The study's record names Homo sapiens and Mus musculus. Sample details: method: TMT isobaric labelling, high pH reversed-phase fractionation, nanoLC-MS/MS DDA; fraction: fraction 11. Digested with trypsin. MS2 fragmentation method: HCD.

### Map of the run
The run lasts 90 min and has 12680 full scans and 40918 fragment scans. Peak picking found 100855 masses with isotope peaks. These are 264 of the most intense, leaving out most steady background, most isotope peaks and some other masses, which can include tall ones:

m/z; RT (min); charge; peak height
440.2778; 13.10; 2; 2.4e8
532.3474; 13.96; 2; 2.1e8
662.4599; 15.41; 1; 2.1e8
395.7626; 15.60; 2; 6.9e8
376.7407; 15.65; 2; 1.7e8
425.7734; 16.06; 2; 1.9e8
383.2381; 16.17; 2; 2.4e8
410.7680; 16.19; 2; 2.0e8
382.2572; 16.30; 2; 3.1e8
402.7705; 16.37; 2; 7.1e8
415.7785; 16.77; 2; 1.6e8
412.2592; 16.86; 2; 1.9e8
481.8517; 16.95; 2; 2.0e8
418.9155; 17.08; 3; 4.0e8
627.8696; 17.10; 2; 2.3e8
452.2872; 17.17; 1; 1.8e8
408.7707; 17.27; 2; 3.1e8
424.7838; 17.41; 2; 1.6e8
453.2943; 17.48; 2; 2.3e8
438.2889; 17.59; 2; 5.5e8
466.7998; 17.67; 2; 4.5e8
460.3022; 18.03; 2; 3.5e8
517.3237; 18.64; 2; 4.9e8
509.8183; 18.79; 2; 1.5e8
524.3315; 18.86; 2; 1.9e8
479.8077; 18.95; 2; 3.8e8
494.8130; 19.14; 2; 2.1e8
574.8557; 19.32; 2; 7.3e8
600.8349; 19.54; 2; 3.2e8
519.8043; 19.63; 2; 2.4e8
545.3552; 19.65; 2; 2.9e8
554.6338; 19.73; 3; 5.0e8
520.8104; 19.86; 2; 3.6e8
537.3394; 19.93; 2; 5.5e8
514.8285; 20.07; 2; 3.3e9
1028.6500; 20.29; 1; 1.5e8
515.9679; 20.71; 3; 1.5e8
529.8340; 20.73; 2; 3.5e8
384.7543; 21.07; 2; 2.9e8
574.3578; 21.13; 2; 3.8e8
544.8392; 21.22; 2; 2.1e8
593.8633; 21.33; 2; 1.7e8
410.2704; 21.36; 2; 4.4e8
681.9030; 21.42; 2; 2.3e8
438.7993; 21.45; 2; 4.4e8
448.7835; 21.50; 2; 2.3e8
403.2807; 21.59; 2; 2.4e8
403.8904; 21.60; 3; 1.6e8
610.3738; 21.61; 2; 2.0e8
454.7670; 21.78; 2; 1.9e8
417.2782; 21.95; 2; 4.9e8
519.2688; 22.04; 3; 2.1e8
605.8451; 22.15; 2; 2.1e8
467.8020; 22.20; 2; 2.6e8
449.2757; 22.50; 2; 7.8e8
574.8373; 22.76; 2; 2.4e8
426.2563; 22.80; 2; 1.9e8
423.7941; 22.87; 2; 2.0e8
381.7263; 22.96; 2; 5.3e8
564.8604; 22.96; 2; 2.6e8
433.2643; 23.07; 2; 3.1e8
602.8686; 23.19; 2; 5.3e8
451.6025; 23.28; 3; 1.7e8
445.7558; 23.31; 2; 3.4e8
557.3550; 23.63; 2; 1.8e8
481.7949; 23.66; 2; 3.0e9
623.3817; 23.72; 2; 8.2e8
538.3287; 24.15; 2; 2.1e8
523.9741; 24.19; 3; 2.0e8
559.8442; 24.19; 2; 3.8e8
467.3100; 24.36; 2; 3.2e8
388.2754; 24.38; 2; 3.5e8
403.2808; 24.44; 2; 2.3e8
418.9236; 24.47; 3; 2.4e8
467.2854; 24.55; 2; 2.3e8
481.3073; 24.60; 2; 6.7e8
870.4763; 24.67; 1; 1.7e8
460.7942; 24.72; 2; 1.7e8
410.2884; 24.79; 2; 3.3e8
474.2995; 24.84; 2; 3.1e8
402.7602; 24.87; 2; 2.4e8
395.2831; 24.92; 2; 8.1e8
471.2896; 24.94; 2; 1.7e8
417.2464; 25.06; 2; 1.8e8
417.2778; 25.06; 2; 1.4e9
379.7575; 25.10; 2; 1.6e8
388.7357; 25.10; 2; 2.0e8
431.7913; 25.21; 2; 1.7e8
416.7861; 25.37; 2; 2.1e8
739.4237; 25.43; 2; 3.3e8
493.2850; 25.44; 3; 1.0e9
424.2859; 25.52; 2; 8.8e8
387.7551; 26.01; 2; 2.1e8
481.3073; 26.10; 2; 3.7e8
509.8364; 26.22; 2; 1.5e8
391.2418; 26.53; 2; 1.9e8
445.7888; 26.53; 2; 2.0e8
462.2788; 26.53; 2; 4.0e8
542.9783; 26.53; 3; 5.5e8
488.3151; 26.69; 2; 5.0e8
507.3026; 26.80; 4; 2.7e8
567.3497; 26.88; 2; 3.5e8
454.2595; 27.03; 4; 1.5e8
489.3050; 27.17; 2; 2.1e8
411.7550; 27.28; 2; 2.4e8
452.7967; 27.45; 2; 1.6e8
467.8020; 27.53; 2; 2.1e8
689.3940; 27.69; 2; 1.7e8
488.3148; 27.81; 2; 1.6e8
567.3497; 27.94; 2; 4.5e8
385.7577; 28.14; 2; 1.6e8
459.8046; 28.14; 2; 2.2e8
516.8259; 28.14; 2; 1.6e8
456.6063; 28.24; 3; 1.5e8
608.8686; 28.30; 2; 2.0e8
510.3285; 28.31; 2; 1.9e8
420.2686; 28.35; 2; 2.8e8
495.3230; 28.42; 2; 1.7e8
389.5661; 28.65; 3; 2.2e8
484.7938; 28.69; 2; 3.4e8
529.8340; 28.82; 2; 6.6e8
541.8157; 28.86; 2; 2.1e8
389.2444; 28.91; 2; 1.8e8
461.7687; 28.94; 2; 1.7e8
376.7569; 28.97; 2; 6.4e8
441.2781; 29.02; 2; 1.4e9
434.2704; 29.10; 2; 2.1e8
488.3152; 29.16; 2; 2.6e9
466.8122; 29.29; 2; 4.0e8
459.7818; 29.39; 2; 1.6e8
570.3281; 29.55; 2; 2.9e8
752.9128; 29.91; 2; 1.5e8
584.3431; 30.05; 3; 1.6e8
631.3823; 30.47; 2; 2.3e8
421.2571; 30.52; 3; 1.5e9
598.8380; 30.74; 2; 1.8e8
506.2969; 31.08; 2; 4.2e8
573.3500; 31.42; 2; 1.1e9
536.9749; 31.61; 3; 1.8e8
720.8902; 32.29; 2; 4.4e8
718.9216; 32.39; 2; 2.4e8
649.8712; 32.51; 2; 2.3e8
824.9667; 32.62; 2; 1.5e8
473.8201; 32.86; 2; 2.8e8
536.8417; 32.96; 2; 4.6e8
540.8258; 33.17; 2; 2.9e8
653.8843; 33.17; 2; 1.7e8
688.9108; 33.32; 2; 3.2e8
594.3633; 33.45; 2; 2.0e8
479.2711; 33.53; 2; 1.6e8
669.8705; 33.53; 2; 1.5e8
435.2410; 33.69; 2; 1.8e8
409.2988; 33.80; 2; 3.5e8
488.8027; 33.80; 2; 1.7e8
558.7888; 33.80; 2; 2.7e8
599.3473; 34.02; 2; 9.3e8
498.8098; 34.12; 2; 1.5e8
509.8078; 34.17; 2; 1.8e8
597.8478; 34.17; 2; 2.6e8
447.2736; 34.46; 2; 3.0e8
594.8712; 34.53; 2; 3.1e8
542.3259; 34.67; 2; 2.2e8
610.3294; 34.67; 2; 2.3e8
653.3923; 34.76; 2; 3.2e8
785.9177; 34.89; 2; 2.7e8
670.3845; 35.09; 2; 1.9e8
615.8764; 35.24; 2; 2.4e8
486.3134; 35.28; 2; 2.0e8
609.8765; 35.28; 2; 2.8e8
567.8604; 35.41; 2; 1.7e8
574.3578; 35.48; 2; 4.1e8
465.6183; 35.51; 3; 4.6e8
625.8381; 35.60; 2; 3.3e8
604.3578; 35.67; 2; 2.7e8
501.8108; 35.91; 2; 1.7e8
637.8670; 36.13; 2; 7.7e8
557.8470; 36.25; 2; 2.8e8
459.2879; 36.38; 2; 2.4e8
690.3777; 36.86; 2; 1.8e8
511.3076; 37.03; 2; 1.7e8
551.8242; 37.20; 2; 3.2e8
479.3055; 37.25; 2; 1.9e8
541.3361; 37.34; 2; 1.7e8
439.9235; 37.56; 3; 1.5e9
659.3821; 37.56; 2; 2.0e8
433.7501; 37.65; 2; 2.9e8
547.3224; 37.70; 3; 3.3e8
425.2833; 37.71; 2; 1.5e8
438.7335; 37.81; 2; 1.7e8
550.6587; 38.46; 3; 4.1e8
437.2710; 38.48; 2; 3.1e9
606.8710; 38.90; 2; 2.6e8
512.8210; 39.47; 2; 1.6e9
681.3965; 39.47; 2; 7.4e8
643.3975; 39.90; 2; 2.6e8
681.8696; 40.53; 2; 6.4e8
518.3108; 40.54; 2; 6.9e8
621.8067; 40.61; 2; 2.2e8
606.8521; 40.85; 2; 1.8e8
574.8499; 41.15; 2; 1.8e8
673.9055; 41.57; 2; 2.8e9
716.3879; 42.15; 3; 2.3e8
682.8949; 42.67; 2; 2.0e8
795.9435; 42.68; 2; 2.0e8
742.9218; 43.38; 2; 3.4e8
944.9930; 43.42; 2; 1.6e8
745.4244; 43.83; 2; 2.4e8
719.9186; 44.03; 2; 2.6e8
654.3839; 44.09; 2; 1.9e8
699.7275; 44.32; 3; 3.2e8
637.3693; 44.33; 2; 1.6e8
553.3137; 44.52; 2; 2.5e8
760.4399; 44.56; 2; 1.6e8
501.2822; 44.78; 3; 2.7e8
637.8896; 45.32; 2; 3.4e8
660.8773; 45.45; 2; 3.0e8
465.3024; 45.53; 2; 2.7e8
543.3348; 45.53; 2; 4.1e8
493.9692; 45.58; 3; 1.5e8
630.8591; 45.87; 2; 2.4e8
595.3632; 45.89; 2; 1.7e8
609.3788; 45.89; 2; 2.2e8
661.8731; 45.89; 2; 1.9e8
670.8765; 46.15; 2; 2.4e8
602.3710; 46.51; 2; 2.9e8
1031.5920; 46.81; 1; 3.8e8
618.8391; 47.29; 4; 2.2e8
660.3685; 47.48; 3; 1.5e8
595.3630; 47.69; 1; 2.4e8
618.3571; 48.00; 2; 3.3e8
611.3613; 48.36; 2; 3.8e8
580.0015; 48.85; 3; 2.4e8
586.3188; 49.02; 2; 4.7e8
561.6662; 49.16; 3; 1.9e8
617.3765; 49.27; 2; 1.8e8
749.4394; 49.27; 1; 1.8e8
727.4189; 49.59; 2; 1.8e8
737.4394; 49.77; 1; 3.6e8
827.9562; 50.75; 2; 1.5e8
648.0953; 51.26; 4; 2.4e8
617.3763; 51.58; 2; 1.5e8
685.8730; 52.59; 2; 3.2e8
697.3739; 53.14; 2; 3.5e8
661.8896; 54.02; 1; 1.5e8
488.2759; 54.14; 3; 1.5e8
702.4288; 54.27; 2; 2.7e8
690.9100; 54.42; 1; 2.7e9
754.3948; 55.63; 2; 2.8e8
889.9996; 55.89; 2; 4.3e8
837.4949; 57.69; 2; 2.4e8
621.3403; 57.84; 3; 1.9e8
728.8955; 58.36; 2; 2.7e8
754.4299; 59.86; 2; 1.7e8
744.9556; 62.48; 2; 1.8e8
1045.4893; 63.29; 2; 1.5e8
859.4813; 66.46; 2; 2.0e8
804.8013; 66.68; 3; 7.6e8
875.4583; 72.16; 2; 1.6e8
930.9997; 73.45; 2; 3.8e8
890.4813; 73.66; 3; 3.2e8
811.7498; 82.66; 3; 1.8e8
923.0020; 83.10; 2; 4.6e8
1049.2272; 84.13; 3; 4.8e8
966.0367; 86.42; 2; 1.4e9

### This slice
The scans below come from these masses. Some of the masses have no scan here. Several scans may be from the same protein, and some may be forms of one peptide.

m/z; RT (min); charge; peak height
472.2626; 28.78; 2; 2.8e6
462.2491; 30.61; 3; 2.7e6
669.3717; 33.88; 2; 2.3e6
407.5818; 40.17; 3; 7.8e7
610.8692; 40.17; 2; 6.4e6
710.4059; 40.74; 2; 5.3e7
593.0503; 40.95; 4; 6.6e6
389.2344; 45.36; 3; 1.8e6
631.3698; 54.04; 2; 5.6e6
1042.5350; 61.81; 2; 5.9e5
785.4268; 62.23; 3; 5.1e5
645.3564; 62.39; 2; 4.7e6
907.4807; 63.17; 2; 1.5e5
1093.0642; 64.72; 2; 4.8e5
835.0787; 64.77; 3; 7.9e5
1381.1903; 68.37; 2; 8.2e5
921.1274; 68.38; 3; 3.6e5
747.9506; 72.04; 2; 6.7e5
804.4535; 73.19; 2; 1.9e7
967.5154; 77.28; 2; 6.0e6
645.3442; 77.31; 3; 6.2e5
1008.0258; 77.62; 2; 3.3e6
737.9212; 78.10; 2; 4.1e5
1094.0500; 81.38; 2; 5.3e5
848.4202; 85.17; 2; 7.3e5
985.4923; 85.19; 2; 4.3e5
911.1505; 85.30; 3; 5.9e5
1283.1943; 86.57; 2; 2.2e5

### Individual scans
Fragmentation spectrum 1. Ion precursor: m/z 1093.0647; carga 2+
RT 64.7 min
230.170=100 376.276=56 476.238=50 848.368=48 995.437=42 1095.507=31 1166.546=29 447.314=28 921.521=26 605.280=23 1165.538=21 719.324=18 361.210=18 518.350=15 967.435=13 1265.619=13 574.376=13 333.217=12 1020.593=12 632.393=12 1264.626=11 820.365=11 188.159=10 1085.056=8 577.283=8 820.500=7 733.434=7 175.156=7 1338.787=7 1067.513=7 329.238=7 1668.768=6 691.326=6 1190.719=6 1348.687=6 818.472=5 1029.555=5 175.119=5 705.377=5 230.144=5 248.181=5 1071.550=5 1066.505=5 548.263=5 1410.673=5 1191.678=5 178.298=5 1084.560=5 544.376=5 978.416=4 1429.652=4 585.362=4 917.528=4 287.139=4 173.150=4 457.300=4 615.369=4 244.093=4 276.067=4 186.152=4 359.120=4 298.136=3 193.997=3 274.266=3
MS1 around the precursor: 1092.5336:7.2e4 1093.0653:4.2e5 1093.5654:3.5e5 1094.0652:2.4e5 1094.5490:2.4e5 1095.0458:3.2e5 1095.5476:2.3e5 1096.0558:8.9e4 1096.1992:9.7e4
Annotation: 230.17 (whole tag), 244.09 (internal EN), 333.22 (a1), 359.12 (internal DEN), 361.21 (b1), 376.28 (y1), 447.31 (y2), 476.24 (b2), 518.35 (y3), 577.28 (a3), 605.28 (b3), 615.37 (y4-NH3), 632.39 (y4), 691.33 (a4), 719.32 (b4), 733.43 (y5), 848.37 (b5), 921.52 (y7), 967.44 (a6), 978.42 (b6-NH3), 995.44 (b6), 1020.59 (y8), 1084.56 (prec-NH3^2), 1085.06 (prec-NH3^2 M+1), 1165.54 (b8), 1166.55 (b8 M+1)
Best hit: [TMT6plex]-MDENEFVAVTSTNAAK[TMT6plex]
Match probability: 99%

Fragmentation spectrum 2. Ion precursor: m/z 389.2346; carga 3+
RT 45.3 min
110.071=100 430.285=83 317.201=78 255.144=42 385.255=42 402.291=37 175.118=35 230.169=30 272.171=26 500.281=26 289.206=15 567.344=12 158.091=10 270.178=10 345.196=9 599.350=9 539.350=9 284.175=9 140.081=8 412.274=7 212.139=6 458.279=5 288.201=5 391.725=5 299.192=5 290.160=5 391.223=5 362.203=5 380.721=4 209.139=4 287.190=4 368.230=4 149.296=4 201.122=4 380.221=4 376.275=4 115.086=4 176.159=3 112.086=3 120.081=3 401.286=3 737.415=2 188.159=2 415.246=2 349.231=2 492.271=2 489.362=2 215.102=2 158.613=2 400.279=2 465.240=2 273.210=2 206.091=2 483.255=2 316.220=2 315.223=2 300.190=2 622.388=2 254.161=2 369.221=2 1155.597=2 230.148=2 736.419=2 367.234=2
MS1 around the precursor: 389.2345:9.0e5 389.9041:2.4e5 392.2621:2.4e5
Annotation: 110.07 (H immonium), 112.09 (R-NH3 immonium), 158.09 (y1-NH3), 175.12 (y1), 215.10 (internal VD), 230.17 (whole tag), 254.16 (y2-H2O), 255.14 (y2-NH3), 272.17 (y2), 284.18 (b3^2), 289.21 (a1), 317.20 (b1), 368.23 (y3-NH3), 385.26 (y3), 391.22 (b5^2), 402.29 (a2), 412.27 (b2-H2O), 430.29 (b2), 483.26 (y4-NH3), 500.28 (y4), 539.35 (a3), 567.34 (b3), 599.35 (y5)
Best hit: [TMT6plex]-SLHVDIPR
Match probability: 99%

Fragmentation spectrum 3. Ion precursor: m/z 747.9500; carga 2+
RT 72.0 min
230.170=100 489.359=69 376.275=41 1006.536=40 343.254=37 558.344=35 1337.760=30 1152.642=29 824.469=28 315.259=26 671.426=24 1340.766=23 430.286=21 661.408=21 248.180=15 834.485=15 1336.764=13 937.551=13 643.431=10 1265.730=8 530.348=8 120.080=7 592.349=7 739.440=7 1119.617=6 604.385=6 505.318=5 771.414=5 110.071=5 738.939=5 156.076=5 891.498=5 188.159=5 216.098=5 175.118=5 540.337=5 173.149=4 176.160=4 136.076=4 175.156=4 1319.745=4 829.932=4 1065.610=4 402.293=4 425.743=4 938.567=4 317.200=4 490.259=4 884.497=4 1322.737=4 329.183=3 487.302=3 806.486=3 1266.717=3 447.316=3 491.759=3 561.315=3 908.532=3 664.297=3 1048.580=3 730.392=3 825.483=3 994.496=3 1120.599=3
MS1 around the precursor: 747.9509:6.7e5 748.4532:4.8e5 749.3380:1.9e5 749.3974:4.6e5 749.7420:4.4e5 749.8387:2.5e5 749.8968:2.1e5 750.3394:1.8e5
Annotation: 136.08 (Y immonium), 216.10 (internal SQ), 230.17 (whole tag), 315.26 (a1), 329.18 (internal SQL), 343.25 (b1), 376.28 (y1), 402.29 (a2), 430.29 (b2), 489.36 (y2), 530.35 (a3), 540.34 (b3-H2O), 558.34 (b3), 604.39 (y3), 643.43 (a4), 661.41 (y4), 671.43 (b4), 738.94 (prec-H2O^2), 739.44 (prec-NH3^2), 824.47 (y5), 834.49 (b5), 937.55 (y6), 1006.54 (b7), 1048.58 (y7-NH3), 1065.61 (y7), 1119.62 (b8), 1152.64 (y8)
Best hit: [TMT6plex]-ISQLYGDLK[TMT6plex]
Match probability: 99%

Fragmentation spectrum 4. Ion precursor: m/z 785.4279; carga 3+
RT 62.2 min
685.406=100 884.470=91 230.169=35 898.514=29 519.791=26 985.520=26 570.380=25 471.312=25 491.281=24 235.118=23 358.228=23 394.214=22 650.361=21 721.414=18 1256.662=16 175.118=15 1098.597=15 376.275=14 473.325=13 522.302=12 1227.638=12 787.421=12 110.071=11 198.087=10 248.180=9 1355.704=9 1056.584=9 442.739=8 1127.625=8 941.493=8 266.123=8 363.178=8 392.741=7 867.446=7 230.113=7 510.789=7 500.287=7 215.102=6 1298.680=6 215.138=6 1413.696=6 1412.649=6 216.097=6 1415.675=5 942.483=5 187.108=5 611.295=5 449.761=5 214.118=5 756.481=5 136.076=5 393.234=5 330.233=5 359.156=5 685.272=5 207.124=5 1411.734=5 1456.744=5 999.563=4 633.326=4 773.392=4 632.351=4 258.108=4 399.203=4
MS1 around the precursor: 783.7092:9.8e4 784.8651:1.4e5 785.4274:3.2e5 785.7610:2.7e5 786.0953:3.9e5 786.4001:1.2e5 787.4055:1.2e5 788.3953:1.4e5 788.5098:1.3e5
Annotation: 110.07 (H immonium), 175.12 (y1), 187.11 (internal VD-CO), 198.09 (internal NT-H2O), 207.12 (internal PH-CO), 214.12 (internal VN), 215.10 (internal VD), 215.14 (internal LT), 216.10 (internal NT), 230.11 (internal QT), 230.17 (whole tag), 235.12 (internal PH), 258.11 (internal GAE), 266.12 (internal HQ), 330.23 (a1), 358.23 (b1), 359.16 (internal TGAE), 363.18 (internal PHQ), 394.21 (y6^2), 442.74 (y7^2), 471.31 (b2), 522.30 (y4), 570.38 (b3), 611.30 (internal PHQTF), 632.35 (y5-H2O), 633.33 (y5-NH3), 650.36 (y5), 685.41 (b4), 787.42 (y6), 867.45 (y7-NH3), 884.47 (y7), 898.51 (b6), 942.48 (y17^2), 985.52 (y8), 999.56 (b7), 1056.58 (b8), 1098.60 (y9), 1127.63 (b9), 1227.64 (y10), 1256.66 (b10), 1298.68 (y11), 1355.70 (y12), 1456.74 (y13)
Best hit: [TMT6plex]-QLVDVNTGAELTPHQTFVR
Match probability: 99%

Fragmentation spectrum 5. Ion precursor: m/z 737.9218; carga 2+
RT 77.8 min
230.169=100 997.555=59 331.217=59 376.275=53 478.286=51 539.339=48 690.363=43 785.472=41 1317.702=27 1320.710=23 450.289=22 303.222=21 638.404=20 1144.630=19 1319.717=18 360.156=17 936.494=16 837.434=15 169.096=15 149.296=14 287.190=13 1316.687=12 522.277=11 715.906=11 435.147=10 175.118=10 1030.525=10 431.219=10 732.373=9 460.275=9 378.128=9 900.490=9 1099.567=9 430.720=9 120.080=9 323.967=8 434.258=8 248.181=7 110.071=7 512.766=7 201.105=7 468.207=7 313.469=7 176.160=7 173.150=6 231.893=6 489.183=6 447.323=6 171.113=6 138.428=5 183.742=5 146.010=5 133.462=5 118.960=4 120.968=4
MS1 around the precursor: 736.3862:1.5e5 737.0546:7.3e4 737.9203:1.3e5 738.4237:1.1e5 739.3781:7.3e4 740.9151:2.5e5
Annotation: 120.08 (F immonium), 230.17 (whole tag), 303.22 (a1), 331.22 (b1), 360.16 (internal FPD), 376.28 (y1), 450.29 (a2), 460.28 (b2-H2O), 478.29 (b2), 539.34 (y2), 638.40 (y3), 690.36 (b4), 785.47 (y4), 837.43 (b5), 900.49 (y5), 936.49 (b6), 997.56 (y6), 1099.57 (b7), 1144.63 (y7)
Best hit: [TMT6plex]-TFPDFVYK[TMT6plex]
Match probability: 99%

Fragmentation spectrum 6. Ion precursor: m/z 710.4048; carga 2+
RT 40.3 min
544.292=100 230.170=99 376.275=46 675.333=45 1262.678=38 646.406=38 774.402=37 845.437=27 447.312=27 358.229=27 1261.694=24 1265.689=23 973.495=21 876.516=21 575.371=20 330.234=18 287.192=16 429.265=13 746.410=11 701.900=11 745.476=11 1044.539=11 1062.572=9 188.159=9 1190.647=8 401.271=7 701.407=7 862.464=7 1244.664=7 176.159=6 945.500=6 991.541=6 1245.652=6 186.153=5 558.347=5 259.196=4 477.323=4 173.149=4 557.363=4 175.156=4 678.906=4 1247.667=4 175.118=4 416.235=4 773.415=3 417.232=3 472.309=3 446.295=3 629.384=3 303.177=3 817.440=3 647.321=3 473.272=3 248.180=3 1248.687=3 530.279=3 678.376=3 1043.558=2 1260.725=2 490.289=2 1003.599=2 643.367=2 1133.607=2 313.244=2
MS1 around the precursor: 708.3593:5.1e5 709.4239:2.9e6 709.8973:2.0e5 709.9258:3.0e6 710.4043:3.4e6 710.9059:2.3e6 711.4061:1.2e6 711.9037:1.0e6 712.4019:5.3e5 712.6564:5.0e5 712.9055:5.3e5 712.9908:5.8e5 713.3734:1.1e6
Annotation: 230.17 (whole tag), 259.20 (a1), 287.19 (b1), 330.23 (a2), 358.23 (b2), 376.28 (y1), 401.27 (a3), 429.27 (b3), 447.31 (y2), 544.29 (b4), 557.36 (y3-H2O), 558.35 (y3-NH3), 575.37 (y3), 629.38 (y4-NH3), 646.41 (y4), 675.33 (b5), 745.48 (y5), 746.41 (a6), 774.40 (b6), 817.44 (a7), 845.44 (b7), 876.52 (y6), 945.50 (a8), 973.50 (b8), 991.54 (y7), 1044.54 (b9), 1062.57 (y8), 1133.61 (y9)
Best hit: [TMT6plex]-GAADMVAQAK[TMT6plex]
Match probability: 99%

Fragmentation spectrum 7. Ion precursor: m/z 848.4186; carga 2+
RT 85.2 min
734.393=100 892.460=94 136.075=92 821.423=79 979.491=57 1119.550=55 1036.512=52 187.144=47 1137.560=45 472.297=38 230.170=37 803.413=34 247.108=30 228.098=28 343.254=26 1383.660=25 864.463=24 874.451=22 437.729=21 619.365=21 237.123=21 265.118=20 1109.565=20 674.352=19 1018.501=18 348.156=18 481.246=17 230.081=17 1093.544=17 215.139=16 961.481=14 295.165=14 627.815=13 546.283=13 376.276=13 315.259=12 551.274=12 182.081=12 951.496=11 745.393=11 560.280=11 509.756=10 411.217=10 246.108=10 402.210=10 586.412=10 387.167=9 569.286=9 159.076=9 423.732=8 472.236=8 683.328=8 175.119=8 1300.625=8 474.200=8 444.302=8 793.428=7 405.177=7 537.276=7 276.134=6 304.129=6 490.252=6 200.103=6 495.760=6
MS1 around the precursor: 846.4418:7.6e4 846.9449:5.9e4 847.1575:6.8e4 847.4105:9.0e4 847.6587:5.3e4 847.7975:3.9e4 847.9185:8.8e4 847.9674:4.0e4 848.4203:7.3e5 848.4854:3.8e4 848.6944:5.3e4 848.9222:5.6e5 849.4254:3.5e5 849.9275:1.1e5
Annotation: 136.08 (Y immonium), 159.08 (internal SA), 182.08 (y1), 187.14 (internal TL-CO), 215.14 (internal TL), 228.10 (internal SAS-H2O), 230.17 (whole tag), 237.12 (internal TY-CO), 246.11 (internal SAS), 247.11 (internal TY-H2O), 265.12 (internal TY), 295.17 (y2), 315.26 (a1), 343.25 (b1), 444.30 (a2), 472.30 (b2), 619.37 (b3), 734.39 (b4), 793.43 (a5), 803.41 (b5-H2O), 821.42 (b5), 864.46 (a6), 874.45 (b6-H2O), 892.46 (b6), 951.50 (a7), 961.48 (b7-H2O), 979.49 (b7), 1018.50 (b8-H2O), 1036.51 (b8), 1109.57 (a9), 1119.55 (b9-H2O), 1137.56 (b9), 1300.63 (b10), 1383.66 (b11-H2O)
Best hit: [TMT6plex]-IEFDSASGTYTLY
Match probability: 99%

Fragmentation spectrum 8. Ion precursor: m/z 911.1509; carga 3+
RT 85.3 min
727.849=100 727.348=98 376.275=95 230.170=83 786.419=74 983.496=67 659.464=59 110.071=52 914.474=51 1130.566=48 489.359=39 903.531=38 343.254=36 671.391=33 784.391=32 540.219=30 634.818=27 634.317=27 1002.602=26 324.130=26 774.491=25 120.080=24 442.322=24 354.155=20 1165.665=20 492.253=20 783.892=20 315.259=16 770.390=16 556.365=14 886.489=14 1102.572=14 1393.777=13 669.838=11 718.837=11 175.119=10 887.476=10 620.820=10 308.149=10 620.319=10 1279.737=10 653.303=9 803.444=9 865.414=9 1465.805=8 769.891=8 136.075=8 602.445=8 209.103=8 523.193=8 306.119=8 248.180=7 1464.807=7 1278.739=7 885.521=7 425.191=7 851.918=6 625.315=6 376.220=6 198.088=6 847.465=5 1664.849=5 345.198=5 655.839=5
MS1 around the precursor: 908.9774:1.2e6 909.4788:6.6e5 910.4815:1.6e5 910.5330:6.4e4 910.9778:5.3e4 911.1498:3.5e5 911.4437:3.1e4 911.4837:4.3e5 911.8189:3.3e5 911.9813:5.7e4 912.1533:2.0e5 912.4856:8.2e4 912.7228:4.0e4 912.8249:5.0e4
Annotation: 110.07 (H immonium), 120.08 (F immonium), 136.08 (Y immonium), 198.09 (internal QS[Dehydrated]), 209.10 (internal HA), 230.17 (whole tag), 315.26 (a1), 324.13 (internal HAD), 343.25 (b1), 354.16 (internal S[Dehydrated]FH), 376.22 (internal LYV), 376.28 (y1), 425.19 (internal S[Dehydrated]FHA), 442.32 (b2), 489.36 (y2), 556.37 (b3), 602.45 (y3), 625.32 (b9-H2O^2), 634.32 (b9^2), 634.82 (b9^2 M+1), 659.46 (y4), 669.84 (b10^2), 671.39 (b4), 718.84 (b11-NH3^2), 727.35 (b11^2), 727.85 (b11^2 M+1), 774.49 (y5), 783.89 (b12^2), 784.39 (b12^2 M+1), 786.42 (b5), 865.41 (b13^2), 885.52 (y6-H2O), 903.53 (y6), 914.47 (b6), 983.50 (b7), 1002.60 (y7), 1102.57 (a8), 1130.57 (b8), 1165.67 (y8), 1278.74 (y9), 1279.74 (y9 M+1), 1393.78 (y10), 1464.81 (y11), 1465.81 (y11 M+1)
Best hit: [TMT6plex]-IVNDDQS[Dehydrated]FHADLYVEDGLIK[TMT6plex]
Match probability: 90%

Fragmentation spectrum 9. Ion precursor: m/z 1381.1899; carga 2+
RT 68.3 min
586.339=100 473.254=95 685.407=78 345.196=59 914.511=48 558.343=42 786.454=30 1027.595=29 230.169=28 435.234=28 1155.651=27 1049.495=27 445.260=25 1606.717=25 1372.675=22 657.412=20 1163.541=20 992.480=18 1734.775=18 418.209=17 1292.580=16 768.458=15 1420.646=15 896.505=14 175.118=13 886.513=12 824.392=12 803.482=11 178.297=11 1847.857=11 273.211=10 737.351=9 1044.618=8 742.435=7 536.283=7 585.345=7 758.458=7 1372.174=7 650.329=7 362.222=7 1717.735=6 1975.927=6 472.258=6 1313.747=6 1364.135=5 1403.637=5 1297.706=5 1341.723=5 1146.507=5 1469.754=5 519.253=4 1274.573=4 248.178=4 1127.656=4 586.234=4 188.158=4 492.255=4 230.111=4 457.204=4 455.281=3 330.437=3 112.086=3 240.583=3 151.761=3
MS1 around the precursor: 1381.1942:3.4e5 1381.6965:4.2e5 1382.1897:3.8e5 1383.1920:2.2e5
Annotation: 112.09 (R-NH3 immonium), 175.12 (y1), 230.11 (internal TQ), 230.17 (whole tag), 345.20 (b1), 418.21 (y3-NH3), 435.23 (y3), 445.26 (a2), 457.20 (internal PASSN), 473.25 (b2), 519.25 (y4-NH3), 536.28 (y4), 558.34 (a3), 586.34 (b3), 650.33 (y5), 657.41 (a4), 685.41 (b4), 737.35 (y6), 758.46 (a5), 786.45 (b5), 824.39 (y7), 886.51 (a6), 896.51 (b6-H2O), 914.51 (b6), 992.48 (y9), 1027.60 (b7), 1049.50 (y10), 1127.66 (a8), 1146.51 (y11-NH3), 1155.65 (b8), 1163.54 (y11), 1274.57 (y12-H2O), 1292.58 (y12), 1341.72 (b9), 1372.17 (prec-H2O^2), 1372.68 (prec-NH3^2), 1420.65 (y13), 1606.72 (y14), 1717.74 (y15-NH3), 1734.78 (y15), 1847.86 (y16), 1975.93 (y17)
Best hit: [TMT6plex]-DQLVTQLQWQENGPASSNTPYR
Match probability: 99%

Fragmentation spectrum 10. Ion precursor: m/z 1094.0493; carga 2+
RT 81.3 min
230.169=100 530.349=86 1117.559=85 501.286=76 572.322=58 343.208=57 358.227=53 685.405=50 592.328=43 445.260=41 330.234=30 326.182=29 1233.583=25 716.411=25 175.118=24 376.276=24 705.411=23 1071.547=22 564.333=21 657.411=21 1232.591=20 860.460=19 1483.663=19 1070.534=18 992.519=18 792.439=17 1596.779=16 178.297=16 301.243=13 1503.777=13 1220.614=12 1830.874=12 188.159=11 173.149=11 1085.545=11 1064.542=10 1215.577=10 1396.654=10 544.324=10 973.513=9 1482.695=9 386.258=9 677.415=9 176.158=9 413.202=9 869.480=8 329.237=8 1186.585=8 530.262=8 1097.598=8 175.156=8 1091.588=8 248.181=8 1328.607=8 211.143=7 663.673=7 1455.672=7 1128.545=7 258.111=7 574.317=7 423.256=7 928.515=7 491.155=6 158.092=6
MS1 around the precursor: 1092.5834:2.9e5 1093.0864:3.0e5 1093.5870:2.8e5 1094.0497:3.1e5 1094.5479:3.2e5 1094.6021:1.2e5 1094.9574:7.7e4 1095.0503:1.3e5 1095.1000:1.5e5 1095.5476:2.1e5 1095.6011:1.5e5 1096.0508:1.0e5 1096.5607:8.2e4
Annotation: 158.09 (y1-NH3), 175.12 (y1), 230.17 (whole tag), 326.18 (y3-NH3), 330.23 (a1), 343.21 (y3), 358.23 (b1), 445.26 (b2), 564.33 (a3), 574.32 (b3-H2O), 592.33 (b3), 677.42 (a4), 705.41 (b4), 792.44 (b5), 860.46 (y7), 1070.53 (b7), 1071.55 (b7 M+1), 1117.56 (y10), 1232.59 (y11), 1482.70 (y13)
Best hit: [TMT6plex]-QSFLSYN[Deamidated]GAEQFLEPAR
Match probability: 99%

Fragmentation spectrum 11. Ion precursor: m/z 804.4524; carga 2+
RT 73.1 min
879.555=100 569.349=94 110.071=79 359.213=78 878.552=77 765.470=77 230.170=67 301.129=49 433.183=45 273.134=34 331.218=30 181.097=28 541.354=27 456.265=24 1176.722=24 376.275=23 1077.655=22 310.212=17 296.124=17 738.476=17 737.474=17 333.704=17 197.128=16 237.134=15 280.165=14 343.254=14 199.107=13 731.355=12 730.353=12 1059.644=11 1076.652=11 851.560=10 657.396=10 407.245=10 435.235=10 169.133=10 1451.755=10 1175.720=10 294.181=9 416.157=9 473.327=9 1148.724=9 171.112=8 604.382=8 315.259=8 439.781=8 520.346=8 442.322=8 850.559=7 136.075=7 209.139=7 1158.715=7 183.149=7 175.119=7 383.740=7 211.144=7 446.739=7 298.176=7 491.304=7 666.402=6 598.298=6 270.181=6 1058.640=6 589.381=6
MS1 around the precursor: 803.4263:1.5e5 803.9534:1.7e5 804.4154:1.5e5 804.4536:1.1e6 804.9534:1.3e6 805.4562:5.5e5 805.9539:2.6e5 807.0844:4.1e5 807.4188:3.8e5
Annotation: 110.07 (H immonium), 136.08 (Y immonium), 169.13 (internal PV-CO), 171.11 (internal PT-CO), 181.10 (internal PT-H2O), 183.15 (internal PI-CO), 197.13 (internal PV), 199.11 (internal PT), 209.14 (internal VH-CO), 211.14 (internal PI), 230.17 (whole tag), 237.13 (internal VH), 273.13 (internal HY-CO), 280.17 (internal PTV-H2O), 296.12 (y2), 298.18 (internal PTV), 301.13 (internal HY), 310.21 (internal IPV), 331.22 (a1), 359.21 (b1), 416.16 (y3-NH3), 433.18 (y3), 435.24 (internal PTVH), 456.27 (b2), 520.35 (internal PIPVL), 541.35 (a3), 569.35 (b3), 598.30 (internal PTVHY), 666.40 (b4), 730.35 (y6), 737.47 (a5), 765.47 (b5), 850.56 (a6), 878.55 (b6), 1058.64 (b8-H2O), 1076.65 (b8), 1175.72 (b9)
Best hit: [TMT6plex]-EPIPVLPTVHYN
Match probability: 99%

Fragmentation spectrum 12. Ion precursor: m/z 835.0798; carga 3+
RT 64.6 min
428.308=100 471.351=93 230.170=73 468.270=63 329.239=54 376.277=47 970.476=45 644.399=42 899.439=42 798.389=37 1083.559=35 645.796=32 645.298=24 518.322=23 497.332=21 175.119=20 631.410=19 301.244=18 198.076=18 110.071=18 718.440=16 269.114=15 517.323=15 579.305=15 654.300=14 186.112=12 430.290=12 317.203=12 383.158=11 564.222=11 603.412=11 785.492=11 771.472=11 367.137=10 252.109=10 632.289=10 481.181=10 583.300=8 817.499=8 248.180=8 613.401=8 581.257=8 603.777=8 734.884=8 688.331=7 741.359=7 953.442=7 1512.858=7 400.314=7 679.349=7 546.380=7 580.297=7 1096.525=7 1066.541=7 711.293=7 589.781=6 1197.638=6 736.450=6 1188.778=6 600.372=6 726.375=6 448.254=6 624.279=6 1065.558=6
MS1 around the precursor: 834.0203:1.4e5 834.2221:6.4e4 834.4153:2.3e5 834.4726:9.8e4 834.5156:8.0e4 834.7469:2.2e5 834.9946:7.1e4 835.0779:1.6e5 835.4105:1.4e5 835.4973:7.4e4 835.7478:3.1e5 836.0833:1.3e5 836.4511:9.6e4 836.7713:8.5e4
Annotation: 110.07 (H immonium), 175.12 (y1), 230.17 (whole tag), 252.11 (internal NH), 301.24 (a1), 329.24 (b1), 367.14 (internal NHD), 400.31 (a2), 428.31 (b2), 468.27 (y4), 481.18 (internal NHDN), 579.31 (b3), 583.30 (y5), 603.78 (b8^2), 645.30 (b9-H2O^2), 645.80 (b9-NH3^2), 654.30 (b9^2), 726.38 (b4), 741.36 (y7), 798.39 (y8), 899.44 (y9), 953.44 (y10-NH3), 970.48 (y10), 1065.56 (y11-H2O), 1066.54 (y11-NH3), 1083.56 (y11)
Best hit: [TMT6plex]-VVC[Trioxidation]FNHDNTLLATGGTDGHVR
Match probability: 90%

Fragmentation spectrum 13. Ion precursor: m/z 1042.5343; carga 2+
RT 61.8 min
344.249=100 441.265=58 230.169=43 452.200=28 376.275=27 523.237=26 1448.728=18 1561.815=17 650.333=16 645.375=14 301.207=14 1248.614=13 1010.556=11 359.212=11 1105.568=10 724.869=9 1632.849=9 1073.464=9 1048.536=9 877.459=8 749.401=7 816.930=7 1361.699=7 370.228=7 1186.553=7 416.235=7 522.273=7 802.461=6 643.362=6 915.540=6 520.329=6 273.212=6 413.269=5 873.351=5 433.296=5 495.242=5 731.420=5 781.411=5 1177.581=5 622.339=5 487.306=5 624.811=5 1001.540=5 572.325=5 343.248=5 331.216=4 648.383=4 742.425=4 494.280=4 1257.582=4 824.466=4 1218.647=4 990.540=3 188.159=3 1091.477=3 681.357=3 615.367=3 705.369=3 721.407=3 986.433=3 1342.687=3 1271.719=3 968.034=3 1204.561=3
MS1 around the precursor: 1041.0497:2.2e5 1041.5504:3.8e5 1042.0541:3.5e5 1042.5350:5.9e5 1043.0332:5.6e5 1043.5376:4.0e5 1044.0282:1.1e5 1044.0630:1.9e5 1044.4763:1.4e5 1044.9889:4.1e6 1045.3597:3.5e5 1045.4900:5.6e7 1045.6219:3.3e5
Annotation: 230.17 (whole tag), 273.21 (a1), 301.21 (b1), 376.28 (y1), 452.20 (b2), 495.24 (a3), 523.24 (b3), 624.81 (y9^2), 645.38 (y4), 681.36 (y10^2), 724.87 (y11^2), 781.41 (y12^2), 816.93 (y13^2), 1048.54 (y7), 1177.58 (y8), 1248.61 (y9), 1361.70 (y10), 1448.73 (y11), 1561.82 (y12), 1632.85 (y13)
Best hit: [TMT6plex]-AC[Trioxidation]ALSIAESC[Carbamidomethyl]RPGDK[TMT6plex]
Match probability: 90%

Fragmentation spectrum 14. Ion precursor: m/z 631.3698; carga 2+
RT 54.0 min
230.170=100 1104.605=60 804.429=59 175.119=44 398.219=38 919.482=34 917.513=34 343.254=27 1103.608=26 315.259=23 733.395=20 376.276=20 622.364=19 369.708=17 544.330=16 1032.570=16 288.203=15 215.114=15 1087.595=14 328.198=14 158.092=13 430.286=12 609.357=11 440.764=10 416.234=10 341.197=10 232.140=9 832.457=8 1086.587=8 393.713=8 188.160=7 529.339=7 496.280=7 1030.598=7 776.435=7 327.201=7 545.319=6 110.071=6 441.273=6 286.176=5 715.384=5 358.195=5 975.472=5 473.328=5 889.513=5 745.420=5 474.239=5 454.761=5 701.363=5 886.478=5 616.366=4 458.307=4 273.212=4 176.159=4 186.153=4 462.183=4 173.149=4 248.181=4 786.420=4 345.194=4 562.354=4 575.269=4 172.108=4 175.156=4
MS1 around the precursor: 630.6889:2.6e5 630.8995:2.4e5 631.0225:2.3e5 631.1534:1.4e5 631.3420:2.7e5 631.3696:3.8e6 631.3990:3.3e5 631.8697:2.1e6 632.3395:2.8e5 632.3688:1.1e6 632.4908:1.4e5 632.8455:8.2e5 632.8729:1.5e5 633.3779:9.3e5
Annotation: 158.09 (y1-NH3), 175.12 (y1), 215.11 (y2-NH3), 230.17 (whole tag), 232.14 (y2), 286.18 (internal TAL), 315.26 (a1), 328.20 (y3-NH3), 343.25 (b1), 430.29 (b2), 458.31 (y4), 622.36 (prec-H2O^2), 715.38 (b5-H2O), 733.40 (b5), 745.42 (y7), 776.44 (a6), 786.42 (b6-H2O), 804.43 (b6), 832.46 (y8), 889.51 (a7), 917.51 (b7), 919.48 (y9), 1030.60 (b8)
Best hit: [TMT6plex]-LSSDTALLGR
Match probability: 99%

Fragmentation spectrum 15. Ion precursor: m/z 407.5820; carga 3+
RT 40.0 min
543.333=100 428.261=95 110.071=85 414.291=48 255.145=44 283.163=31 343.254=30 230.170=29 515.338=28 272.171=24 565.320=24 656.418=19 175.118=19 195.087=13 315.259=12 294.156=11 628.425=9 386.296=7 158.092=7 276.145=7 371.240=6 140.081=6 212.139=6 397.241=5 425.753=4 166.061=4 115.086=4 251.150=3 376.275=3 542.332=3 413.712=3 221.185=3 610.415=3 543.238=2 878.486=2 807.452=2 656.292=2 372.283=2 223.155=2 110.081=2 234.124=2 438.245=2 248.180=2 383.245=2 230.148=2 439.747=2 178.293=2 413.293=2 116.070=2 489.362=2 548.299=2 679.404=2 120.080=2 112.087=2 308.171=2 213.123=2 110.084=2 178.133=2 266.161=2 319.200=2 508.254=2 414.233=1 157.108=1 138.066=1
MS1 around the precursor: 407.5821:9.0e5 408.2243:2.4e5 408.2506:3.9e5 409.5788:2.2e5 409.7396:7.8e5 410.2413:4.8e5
Annotation: 110.07 (H immonium), 112.09 (R-NH3 immonium), 157.11 (y1-H2O), 158.09 (y1-NH3), 175.12 (y1), 195.09 (internal HG), 223.16 (internal IH-CO), 230.17 (whole tag), 251.15 (internal IH), 255.15 (y2-NH3), 272.17 (y2), 283.16 (y5^2), 294.16 (internal HGV), 308.17 (internal IHG), 315.26 (a1), 343.25 (b1), 371.24 (y3), 386.30 (a2), 397.24 (b5^2), 414.29 (b2), 425.75 (b6^2), 428.26 (y4), 439.75 (y8^2), 515.34 (a3), 543.33 (b3), 548.30 (y5-NH3), 565.32 (y5), 628.43 (a4), 656.42 (b4), 807.45 (y7), 878.49 (y8)
Best hit: [TMT6plex]-LAEIHGVPR
Match probability: 99%

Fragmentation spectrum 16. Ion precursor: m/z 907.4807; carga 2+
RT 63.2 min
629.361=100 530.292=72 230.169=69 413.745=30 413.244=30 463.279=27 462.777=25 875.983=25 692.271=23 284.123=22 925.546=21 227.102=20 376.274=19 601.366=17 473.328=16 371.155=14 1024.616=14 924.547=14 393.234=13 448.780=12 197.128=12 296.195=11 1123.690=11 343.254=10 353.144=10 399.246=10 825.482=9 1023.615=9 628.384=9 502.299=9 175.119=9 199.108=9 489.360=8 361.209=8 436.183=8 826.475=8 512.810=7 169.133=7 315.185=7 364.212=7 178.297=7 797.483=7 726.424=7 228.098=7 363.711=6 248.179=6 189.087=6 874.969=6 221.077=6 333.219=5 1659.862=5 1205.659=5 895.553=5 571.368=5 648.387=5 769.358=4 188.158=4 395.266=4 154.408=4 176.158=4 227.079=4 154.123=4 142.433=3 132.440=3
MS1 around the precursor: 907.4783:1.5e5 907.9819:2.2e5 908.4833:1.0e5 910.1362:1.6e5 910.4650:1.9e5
Annotation: 221.08 (y2), 230.17 (whole tag), 284.12 (internal PEG), 296.20 (internal VPV), 371.16 (internal PEGS), 393.23 (b1), 395.27 (internal VPVV), 502.30 (a2), 530.29 (b2), 601.37 (a3), 629.36 (b3), 692.27 (y7), 797.48 (a5), 825.48 (b5), 924.55 (b6), 1023.62 (b7)
Best hit: [TMT6plex]-YHVPVVVVPEGSTSD
Match probability: 99%

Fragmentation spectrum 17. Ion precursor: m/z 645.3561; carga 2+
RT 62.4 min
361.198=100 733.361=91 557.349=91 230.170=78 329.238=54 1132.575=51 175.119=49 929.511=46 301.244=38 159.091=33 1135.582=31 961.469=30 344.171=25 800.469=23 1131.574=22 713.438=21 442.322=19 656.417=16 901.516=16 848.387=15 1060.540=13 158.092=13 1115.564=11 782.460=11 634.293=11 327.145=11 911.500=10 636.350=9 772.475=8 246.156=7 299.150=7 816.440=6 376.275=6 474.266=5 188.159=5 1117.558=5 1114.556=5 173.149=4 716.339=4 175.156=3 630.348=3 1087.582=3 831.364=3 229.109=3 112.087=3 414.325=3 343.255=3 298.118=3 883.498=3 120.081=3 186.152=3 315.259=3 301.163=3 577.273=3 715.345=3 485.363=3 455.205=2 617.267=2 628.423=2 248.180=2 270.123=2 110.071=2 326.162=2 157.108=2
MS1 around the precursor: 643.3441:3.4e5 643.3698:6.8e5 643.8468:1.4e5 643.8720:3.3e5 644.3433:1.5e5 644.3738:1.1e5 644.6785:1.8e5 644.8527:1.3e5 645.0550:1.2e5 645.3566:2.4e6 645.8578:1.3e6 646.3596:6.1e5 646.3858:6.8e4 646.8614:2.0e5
Annotation: 112.09 (R-NH3 immonium), 157.11 (y1-H2O), 158.09 (y1-NH3), 159.09 (W immonium), 175.12 (y1), 230.17 (whole tag), 301.24 (a1), 329.24 (b1), 344.17 (y2-NH3), 361.20 (y2), 414.33 (a2), 442.32 (b2), 557.35 (b3), 577.27 (y4), 617.27 (y5-NH3), 628.42 (a4), 634.29 (y5), 636.35 (prec-H2O^2), 656.42 (b4), 713.44 (b5), 715.35 (y6-H2O), 716.34 (y6-NH3), 733.36 (y6), 772.48 (a6), 782.46 (b6-H2O), 800.47 (b6), 831.36 (y7-NH3), 848.39 (y7), 901.52 (a7), 911.50 (b7-H2O), 929.51 (b7), 961.47 (y8)
Best hit: [TMT6plex]-VIDVGSEWR
Match probability: 99%

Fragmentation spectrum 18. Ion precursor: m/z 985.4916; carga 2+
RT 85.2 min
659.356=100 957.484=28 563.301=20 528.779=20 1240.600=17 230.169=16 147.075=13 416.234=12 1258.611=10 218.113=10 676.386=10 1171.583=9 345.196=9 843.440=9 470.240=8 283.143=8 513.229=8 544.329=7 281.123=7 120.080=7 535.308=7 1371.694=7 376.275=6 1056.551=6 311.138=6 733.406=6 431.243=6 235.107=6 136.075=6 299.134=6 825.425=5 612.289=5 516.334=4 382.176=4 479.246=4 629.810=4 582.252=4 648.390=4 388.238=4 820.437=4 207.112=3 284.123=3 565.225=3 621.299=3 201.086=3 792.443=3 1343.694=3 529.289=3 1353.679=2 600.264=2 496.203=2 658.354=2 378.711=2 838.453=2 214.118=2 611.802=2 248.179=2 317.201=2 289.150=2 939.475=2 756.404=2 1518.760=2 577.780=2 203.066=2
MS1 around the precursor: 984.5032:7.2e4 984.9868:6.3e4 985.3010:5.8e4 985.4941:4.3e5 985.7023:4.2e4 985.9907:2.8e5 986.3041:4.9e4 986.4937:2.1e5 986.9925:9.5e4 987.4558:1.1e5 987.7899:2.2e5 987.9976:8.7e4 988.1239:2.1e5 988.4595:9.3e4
Annotation: 120.08 (F immonium), 136.08 (Y immonium), 147.08 (y1), 201.09 (y2-NH3), 203.07 (internal DS), 207.11 (internal YA-CO), 214.12 (internal NV), 218.11 (y2), 230.17 (whole tag), 235.11 (internal YA), 281.12 (internal PSN-H2O), 283.14 (internal FY-CO), 289.15 (y3), 299.13 (internal PSN), 311.14 (internal FY), 317.20 (b1), 382.18 (internal FYA), 431.24 (b2), 513.23 (internal PSNVD), 516.33 (a3), 544.33 (b3), 582.25 (y5-NH3), 600.26 (internal PSNVDS), 659.36 (b4), 756.40 (b5), 825.43 (b6-H2O), 843.44 (b6), 939.48 (b7-H2O), 957.48 (b7), 1056.55 (b8), 1171.58 (b9), 1240.60 (b10-H2O), 1258.61 (b10), 1343.69 (a11), 1353.68 (b11-H2O), 1371.69 (b11), 1518.76 (b12)
Best hit: [TMT6plex]-SNLDPSNVDSLFYAAQ
Match probability: 99%

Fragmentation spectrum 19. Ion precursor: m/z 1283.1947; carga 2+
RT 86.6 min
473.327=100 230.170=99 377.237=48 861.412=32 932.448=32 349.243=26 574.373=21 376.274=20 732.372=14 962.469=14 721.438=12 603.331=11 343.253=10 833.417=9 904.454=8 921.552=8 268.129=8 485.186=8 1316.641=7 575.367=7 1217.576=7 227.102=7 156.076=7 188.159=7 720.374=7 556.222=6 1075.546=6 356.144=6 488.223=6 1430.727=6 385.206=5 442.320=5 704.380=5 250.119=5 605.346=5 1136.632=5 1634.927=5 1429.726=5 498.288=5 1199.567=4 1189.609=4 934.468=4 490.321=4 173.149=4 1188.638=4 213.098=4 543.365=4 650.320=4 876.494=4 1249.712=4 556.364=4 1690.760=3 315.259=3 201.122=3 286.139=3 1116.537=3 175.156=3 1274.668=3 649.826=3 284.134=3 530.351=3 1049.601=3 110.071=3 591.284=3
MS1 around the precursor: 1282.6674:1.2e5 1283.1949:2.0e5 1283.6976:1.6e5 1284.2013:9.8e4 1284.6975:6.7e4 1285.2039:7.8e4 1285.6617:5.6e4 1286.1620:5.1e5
Annotation: 201.12 (internal TV), 227.10 (internal PE), 230.17 (whole tag), 268.13 (internal PST-H2O), 286.14 (internal PST), 349.24 (a1), 356.14 (internal PEE), 376.27 (y1), 377.24 (b1), 385.21 (internal PSTV), 473.33 (y2), 485.19 (internal PEEE), 498.29 (internal PSTVL), 556.22 (internal PEEEA), 556.36 (y3-H2O), 574.37 (y3), 603.33 (b3), 704.38 (a4), 721.44 (y4), 732.37 (b4), 833.42 (a5), 861.41 (b5), 904.45 (a6), 921.55 (y6), 932.45 (b6), 1049.60 (y7), 1116.54 (b8), 1136.63 (y8), 1199.57 (b9-H2O), 1217.58 (b9), 1249.71 (y9), 1274.67 (prec-NH3^2), 1316.64 (b10), 1429.73 (b11), 1430.73 (b11 M+1)
Best hit: [TMT6plex]-FPEEEAPSTVLSQSLFTPK[TMT6plex]
Match probability: 99%

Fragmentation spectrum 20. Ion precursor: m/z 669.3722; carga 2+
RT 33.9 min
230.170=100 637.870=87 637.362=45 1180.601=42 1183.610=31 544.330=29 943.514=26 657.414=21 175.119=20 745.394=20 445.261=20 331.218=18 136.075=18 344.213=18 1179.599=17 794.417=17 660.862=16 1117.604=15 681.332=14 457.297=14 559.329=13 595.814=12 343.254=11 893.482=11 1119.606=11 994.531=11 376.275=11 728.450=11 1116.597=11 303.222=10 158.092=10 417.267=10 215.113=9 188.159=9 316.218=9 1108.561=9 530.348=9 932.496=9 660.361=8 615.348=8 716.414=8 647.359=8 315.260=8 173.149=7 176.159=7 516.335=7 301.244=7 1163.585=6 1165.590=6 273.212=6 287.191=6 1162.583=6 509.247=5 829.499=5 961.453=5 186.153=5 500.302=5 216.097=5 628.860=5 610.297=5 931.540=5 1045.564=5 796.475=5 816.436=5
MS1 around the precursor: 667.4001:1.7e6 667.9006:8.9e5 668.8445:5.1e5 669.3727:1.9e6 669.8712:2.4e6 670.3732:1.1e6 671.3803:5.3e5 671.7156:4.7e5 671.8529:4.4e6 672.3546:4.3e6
Annotation: 136.08 (Y immonium), 158.09 (y1-NH3), 175.12 (y1), 215.11 (y2-NH3), 216.10 (internal TGG), 230.17 (whole tag), 316.22 (a1), 344.21 (b1), 417.27 (a2), 445.26 (b2), 509.25 (y5), 516.34 (a3), 544.33 (b3), 610.30 (y6), 657.41 (b4), 660.36 (prec-H2O^2), 660.86 (prec-NH3^2), 681.33 (y7), 728.45 (b5), 794.42 (y8), 829.50 (b6), 893.48 (y9), 994.53 (y10)
Best hit: [TMT6plex]-NTVIATGGYGR
Match probability: 99%

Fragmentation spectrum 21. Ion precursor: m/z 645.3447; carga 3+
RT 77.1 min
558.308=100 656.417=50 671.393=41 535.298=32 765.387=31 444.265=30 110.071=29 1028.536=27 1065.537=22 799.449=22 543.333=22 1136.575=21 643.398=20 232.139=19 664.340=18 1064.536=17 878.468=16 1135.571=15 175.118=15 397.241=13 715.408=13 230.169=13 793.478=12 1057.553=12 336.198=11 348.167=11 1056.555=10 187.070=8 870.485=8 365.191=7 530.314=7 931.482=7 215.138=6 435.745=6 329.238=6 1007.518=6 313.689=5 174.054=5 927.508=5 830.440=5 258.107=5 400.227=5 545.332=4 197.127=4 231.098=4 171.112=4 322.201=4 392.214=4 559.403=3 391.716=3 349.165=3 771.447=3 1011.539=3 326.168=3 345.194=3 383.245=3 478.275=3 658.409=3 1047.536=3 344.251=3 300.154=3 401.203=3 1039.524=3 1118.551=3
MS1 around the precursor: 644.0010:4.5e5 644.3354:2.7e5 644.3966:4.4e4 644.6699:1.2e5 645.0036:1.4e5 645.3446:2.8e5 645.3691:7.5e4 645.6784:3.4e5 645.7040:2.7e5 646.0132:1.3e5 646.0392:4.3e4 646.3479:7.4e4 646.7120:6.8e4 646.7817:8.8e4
Annotation: 171.11 (internal GI), 175.12 (y1), 187.07 (internal GE), 197.13 (internal LT-H2O), 215.14 (internal LT), 230.17 (whole tag), 231.10 (internal TE), 258.11 (internal AGE), 300.15 (internal GEL), 329.24 (b1), 348.17 (y2-NH3), 365.19 (y2), 401.20 (internal GELT), 444.27 (b2), 478.28 (y3), 530.31 (a3), 535.30 (y4), 558.31 (b3), 643.40 (a4), 664.34 (y5), 671.39 (b4), 765.39 (y6), 799.45 (b5), 870.49 (b6), 878.47 (y7), 927.51 (b7), 1007.52 (y8), 1039.52 (b8-NH3), 1056.56 (b8), 1057.55 (b8 M+1), 1064.54 (y9), 1065.54 (y9 M+1), 1118.55 (y10-NH3), 1135.57 (y10), 1136.58 (y10 M+1)
Best hit: [TMT6plex]-VDNIQAGELTEGIW[Trp->Kynurenin]R
Match probability: 90%

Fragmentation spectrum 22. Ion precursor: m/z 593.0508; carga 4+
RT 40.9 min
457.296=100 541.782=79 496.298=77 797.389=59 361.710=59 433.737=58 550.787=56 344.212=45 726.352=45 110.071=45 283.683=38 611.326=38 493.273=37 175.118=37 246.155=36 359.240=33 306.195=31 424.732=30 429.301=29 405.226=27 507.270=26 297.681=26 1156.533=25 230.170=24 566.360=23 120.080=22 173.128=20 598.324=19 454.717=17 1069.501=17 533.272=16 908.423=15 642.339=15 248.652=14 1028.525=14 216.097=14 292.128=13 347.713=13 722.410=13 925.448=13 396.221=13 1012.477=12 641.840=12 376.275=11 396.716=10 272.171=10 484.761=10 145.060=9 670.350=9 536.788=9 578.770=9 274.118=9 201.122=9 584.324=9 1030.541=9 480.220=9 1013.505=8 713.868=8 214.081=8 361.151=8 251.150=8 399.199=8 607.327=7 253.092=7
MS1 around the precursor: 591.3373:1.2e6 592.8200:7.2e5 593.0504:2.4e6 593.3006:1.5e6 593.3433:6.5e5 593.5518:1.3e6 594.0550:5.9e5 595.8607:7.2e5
Annotation: 110.07 (H immonium), 120.08 (F immonium), 145.06 (internal SG), 173.13 (internal SL-CO), 175.12 (y1), 201.12 (internal SL), 216.10 (internal QS), 230.17 (whole tag), 246.16 (y2), 248.65 (y4^2), 251.15 (internal LH), 253.09 (internal DH), 274.12 (internal SGF-H2O), 292.13 (internal SGF), 297.68 (b3^2), 344.21 (b1), 359.24 (y3), 361.71 (b4^2), 396.22 (b5-H2O^2), 396.72 (b5-NH3^2), 399.20 (y7^2), 405.23 (b5^2), 424.73 (b6-H2O^2), 429.30 (a2), 433.74 (b6^2), 454.72 (y8-NH3^2), 457.30 (b2), 496.30 (y4), 507.27 (b7^2), 541.78 (b8-H2O^2), 550.79 (b8^2), 566.36 (a3), 578.77 (y11^2), 598.32 (b9-H2O^2), 607.33 (b9^2), 611.33 (y5), 641.84 (b10-H2O^2), 642.34 (b10-H2O^2 M+1), 670.35 (b11-H2O^2), 713.87 (b12-H2O^2), 722.41 (b4), 726.35 (y6), 797.39 (y7), 908.42 (y8-NH3), 925.45 (y8), 1012.48 (y9), 1069.50 (y10), 1156.53 (y11)
Best hit: [TMT6plex]-NLHQSGFSLSGSQADDHIAR
Match probability: 99%

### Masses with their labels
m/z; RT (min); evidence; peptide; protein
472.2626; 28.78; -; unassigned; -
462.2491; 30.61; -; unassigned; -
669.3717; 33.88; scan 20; [TMT6plex]-NTVIATGGYGR; Sdha
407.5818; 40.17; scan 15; [TMT6plex]-LAEIHGVPR; Dpysl4
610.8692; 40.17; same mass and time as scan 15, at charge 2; [TMT6plex]-LAEIHGVPR; Dpysl4
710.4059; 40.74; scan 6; [TMT6plex]-GAADMVAQAK[TMT6plex]; Dpysl4
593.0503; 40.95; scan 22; [TMT6plex]-NLHQSGFSLSGSQADDHIAR; Dpysl4
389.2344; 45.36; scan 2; [TMT6plex]-SLHVDIPR; Dpysl4
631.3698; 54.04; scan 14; [TMT6plex]-LSSDTALLGR; Abcb10
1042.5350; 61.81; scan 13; [TMT6plex]-AC[Trioxidation]ALSIAESC[Carbamidomethyl]RPGDK[TMT6plex]; Sdha
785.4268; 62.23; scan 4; [TMT6plex]-QLVDVNTGAELTPHQTFVR; Rpn2
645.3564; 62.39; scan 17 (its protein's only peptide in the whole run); [TMT6plex]-VIDVGSEWR; Gtf2b (rests on one peptide)
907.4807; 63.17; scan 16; [TMT6plex]-YHVPVVVVPEGSTSD; Rpn2
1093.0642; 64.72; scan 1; [TMT6plex]-MDENEFVAVTSTNAAK[TMT6plex]; Dpysl4
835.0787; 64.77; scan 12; [TMT6plex]-VVC[Trioxidation]FNHDNTLLATGGTDGHVR; Preb
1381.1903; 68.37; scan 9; [TMT6plex]-DQLVTQLQWQENGPASSNTPYR; Preb
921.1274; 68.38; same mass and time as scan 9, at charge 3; [TMT6plex]-DQLVTQLQWQENGPASSNTPYR; Preb
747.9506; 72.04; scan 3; [TMT6plex]-ISQLYGDLK[TMT6plex]; Sdha
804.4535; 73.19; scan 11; [TMT6plex]-EPIPVLPTVHYN; Sdha
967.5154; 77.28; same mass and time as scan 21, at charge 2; [TMT6plex]-VDNIQAGELTEGIW[Trp->Kynurenin]R; Ssrp1
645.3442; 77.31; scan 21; [TMT6plex]-VDNIQAGELTEGIW[Trp->Kynurenin]R; Ssrp1
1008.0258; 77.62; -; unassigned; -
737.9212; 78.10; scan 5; [TMT6plex]-TFPDFVYK[TMT6plex]; Dpysl4
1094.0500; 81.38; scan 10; [TMT6plex]-QSFLSYN[Deamidated]GAEQFLEPAR; Abcb10
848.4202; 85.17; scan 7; [TMT6plex]-IEFDSASGTYTLY; Rpn2
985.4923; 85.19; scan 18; [TMT6plex]-SNLDPSNVDSLFYAAQ; Rpn2
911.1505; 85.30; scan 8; [TMT6plex]-IVNDDQS[Dehydrated]FHADLYVEDGLIK[TMT6plex]; Dpysl4
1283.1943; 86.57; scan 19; [TMT6plex]-FPEEEAPSTVLSQSLFTPK[TMT6plex]; Rpn2

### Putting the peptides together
- Scans 1, 2, 5, 6, 8, 15 and 22: 7 peptides of Dihydropyrimidinase-related protein 4 (Dpysl4, O35098). These scans cover residues 24-43, 136-143, 259-268, 375-390, 473-480, 488-496 and 533-552 of its 572 residues.
- Scans 3, 11, 13 and 20: 4 peptides of Succinate dehydrogenase [ubiquinone] flavoprotein subunit, mitochondrial (Sdha, Q8K2B3). These scans cover residues 251-261, 398-409, 466-480 and 539-547 of its 664 residues.
- Scans 4, 7, 16, 18 and 19: 5 peptides of Dolichyl-diphosphooligosaccharide--protein glycosyltransferase subunit 2 (Rpn2, Q9DBG6). These scans cover residues 77-92, 267-281, 419-437, 470-482 and 505-523 of its 631 residues.
- Scans 9 and 12: 2 peptides of Guanine nucleotide-exchange factor SEC12 (Preb, Q9WUQ2). These scans cover residues 159-179 and 225-246 of its 417 residues.
- Scans 10 and 14: 2 peptides of ATP-binding cassette sub-family B member 10, mitochondrial (Abcb10, Q9JI39). These scans cover residues 240-249 and 698-714 of its 715 residues.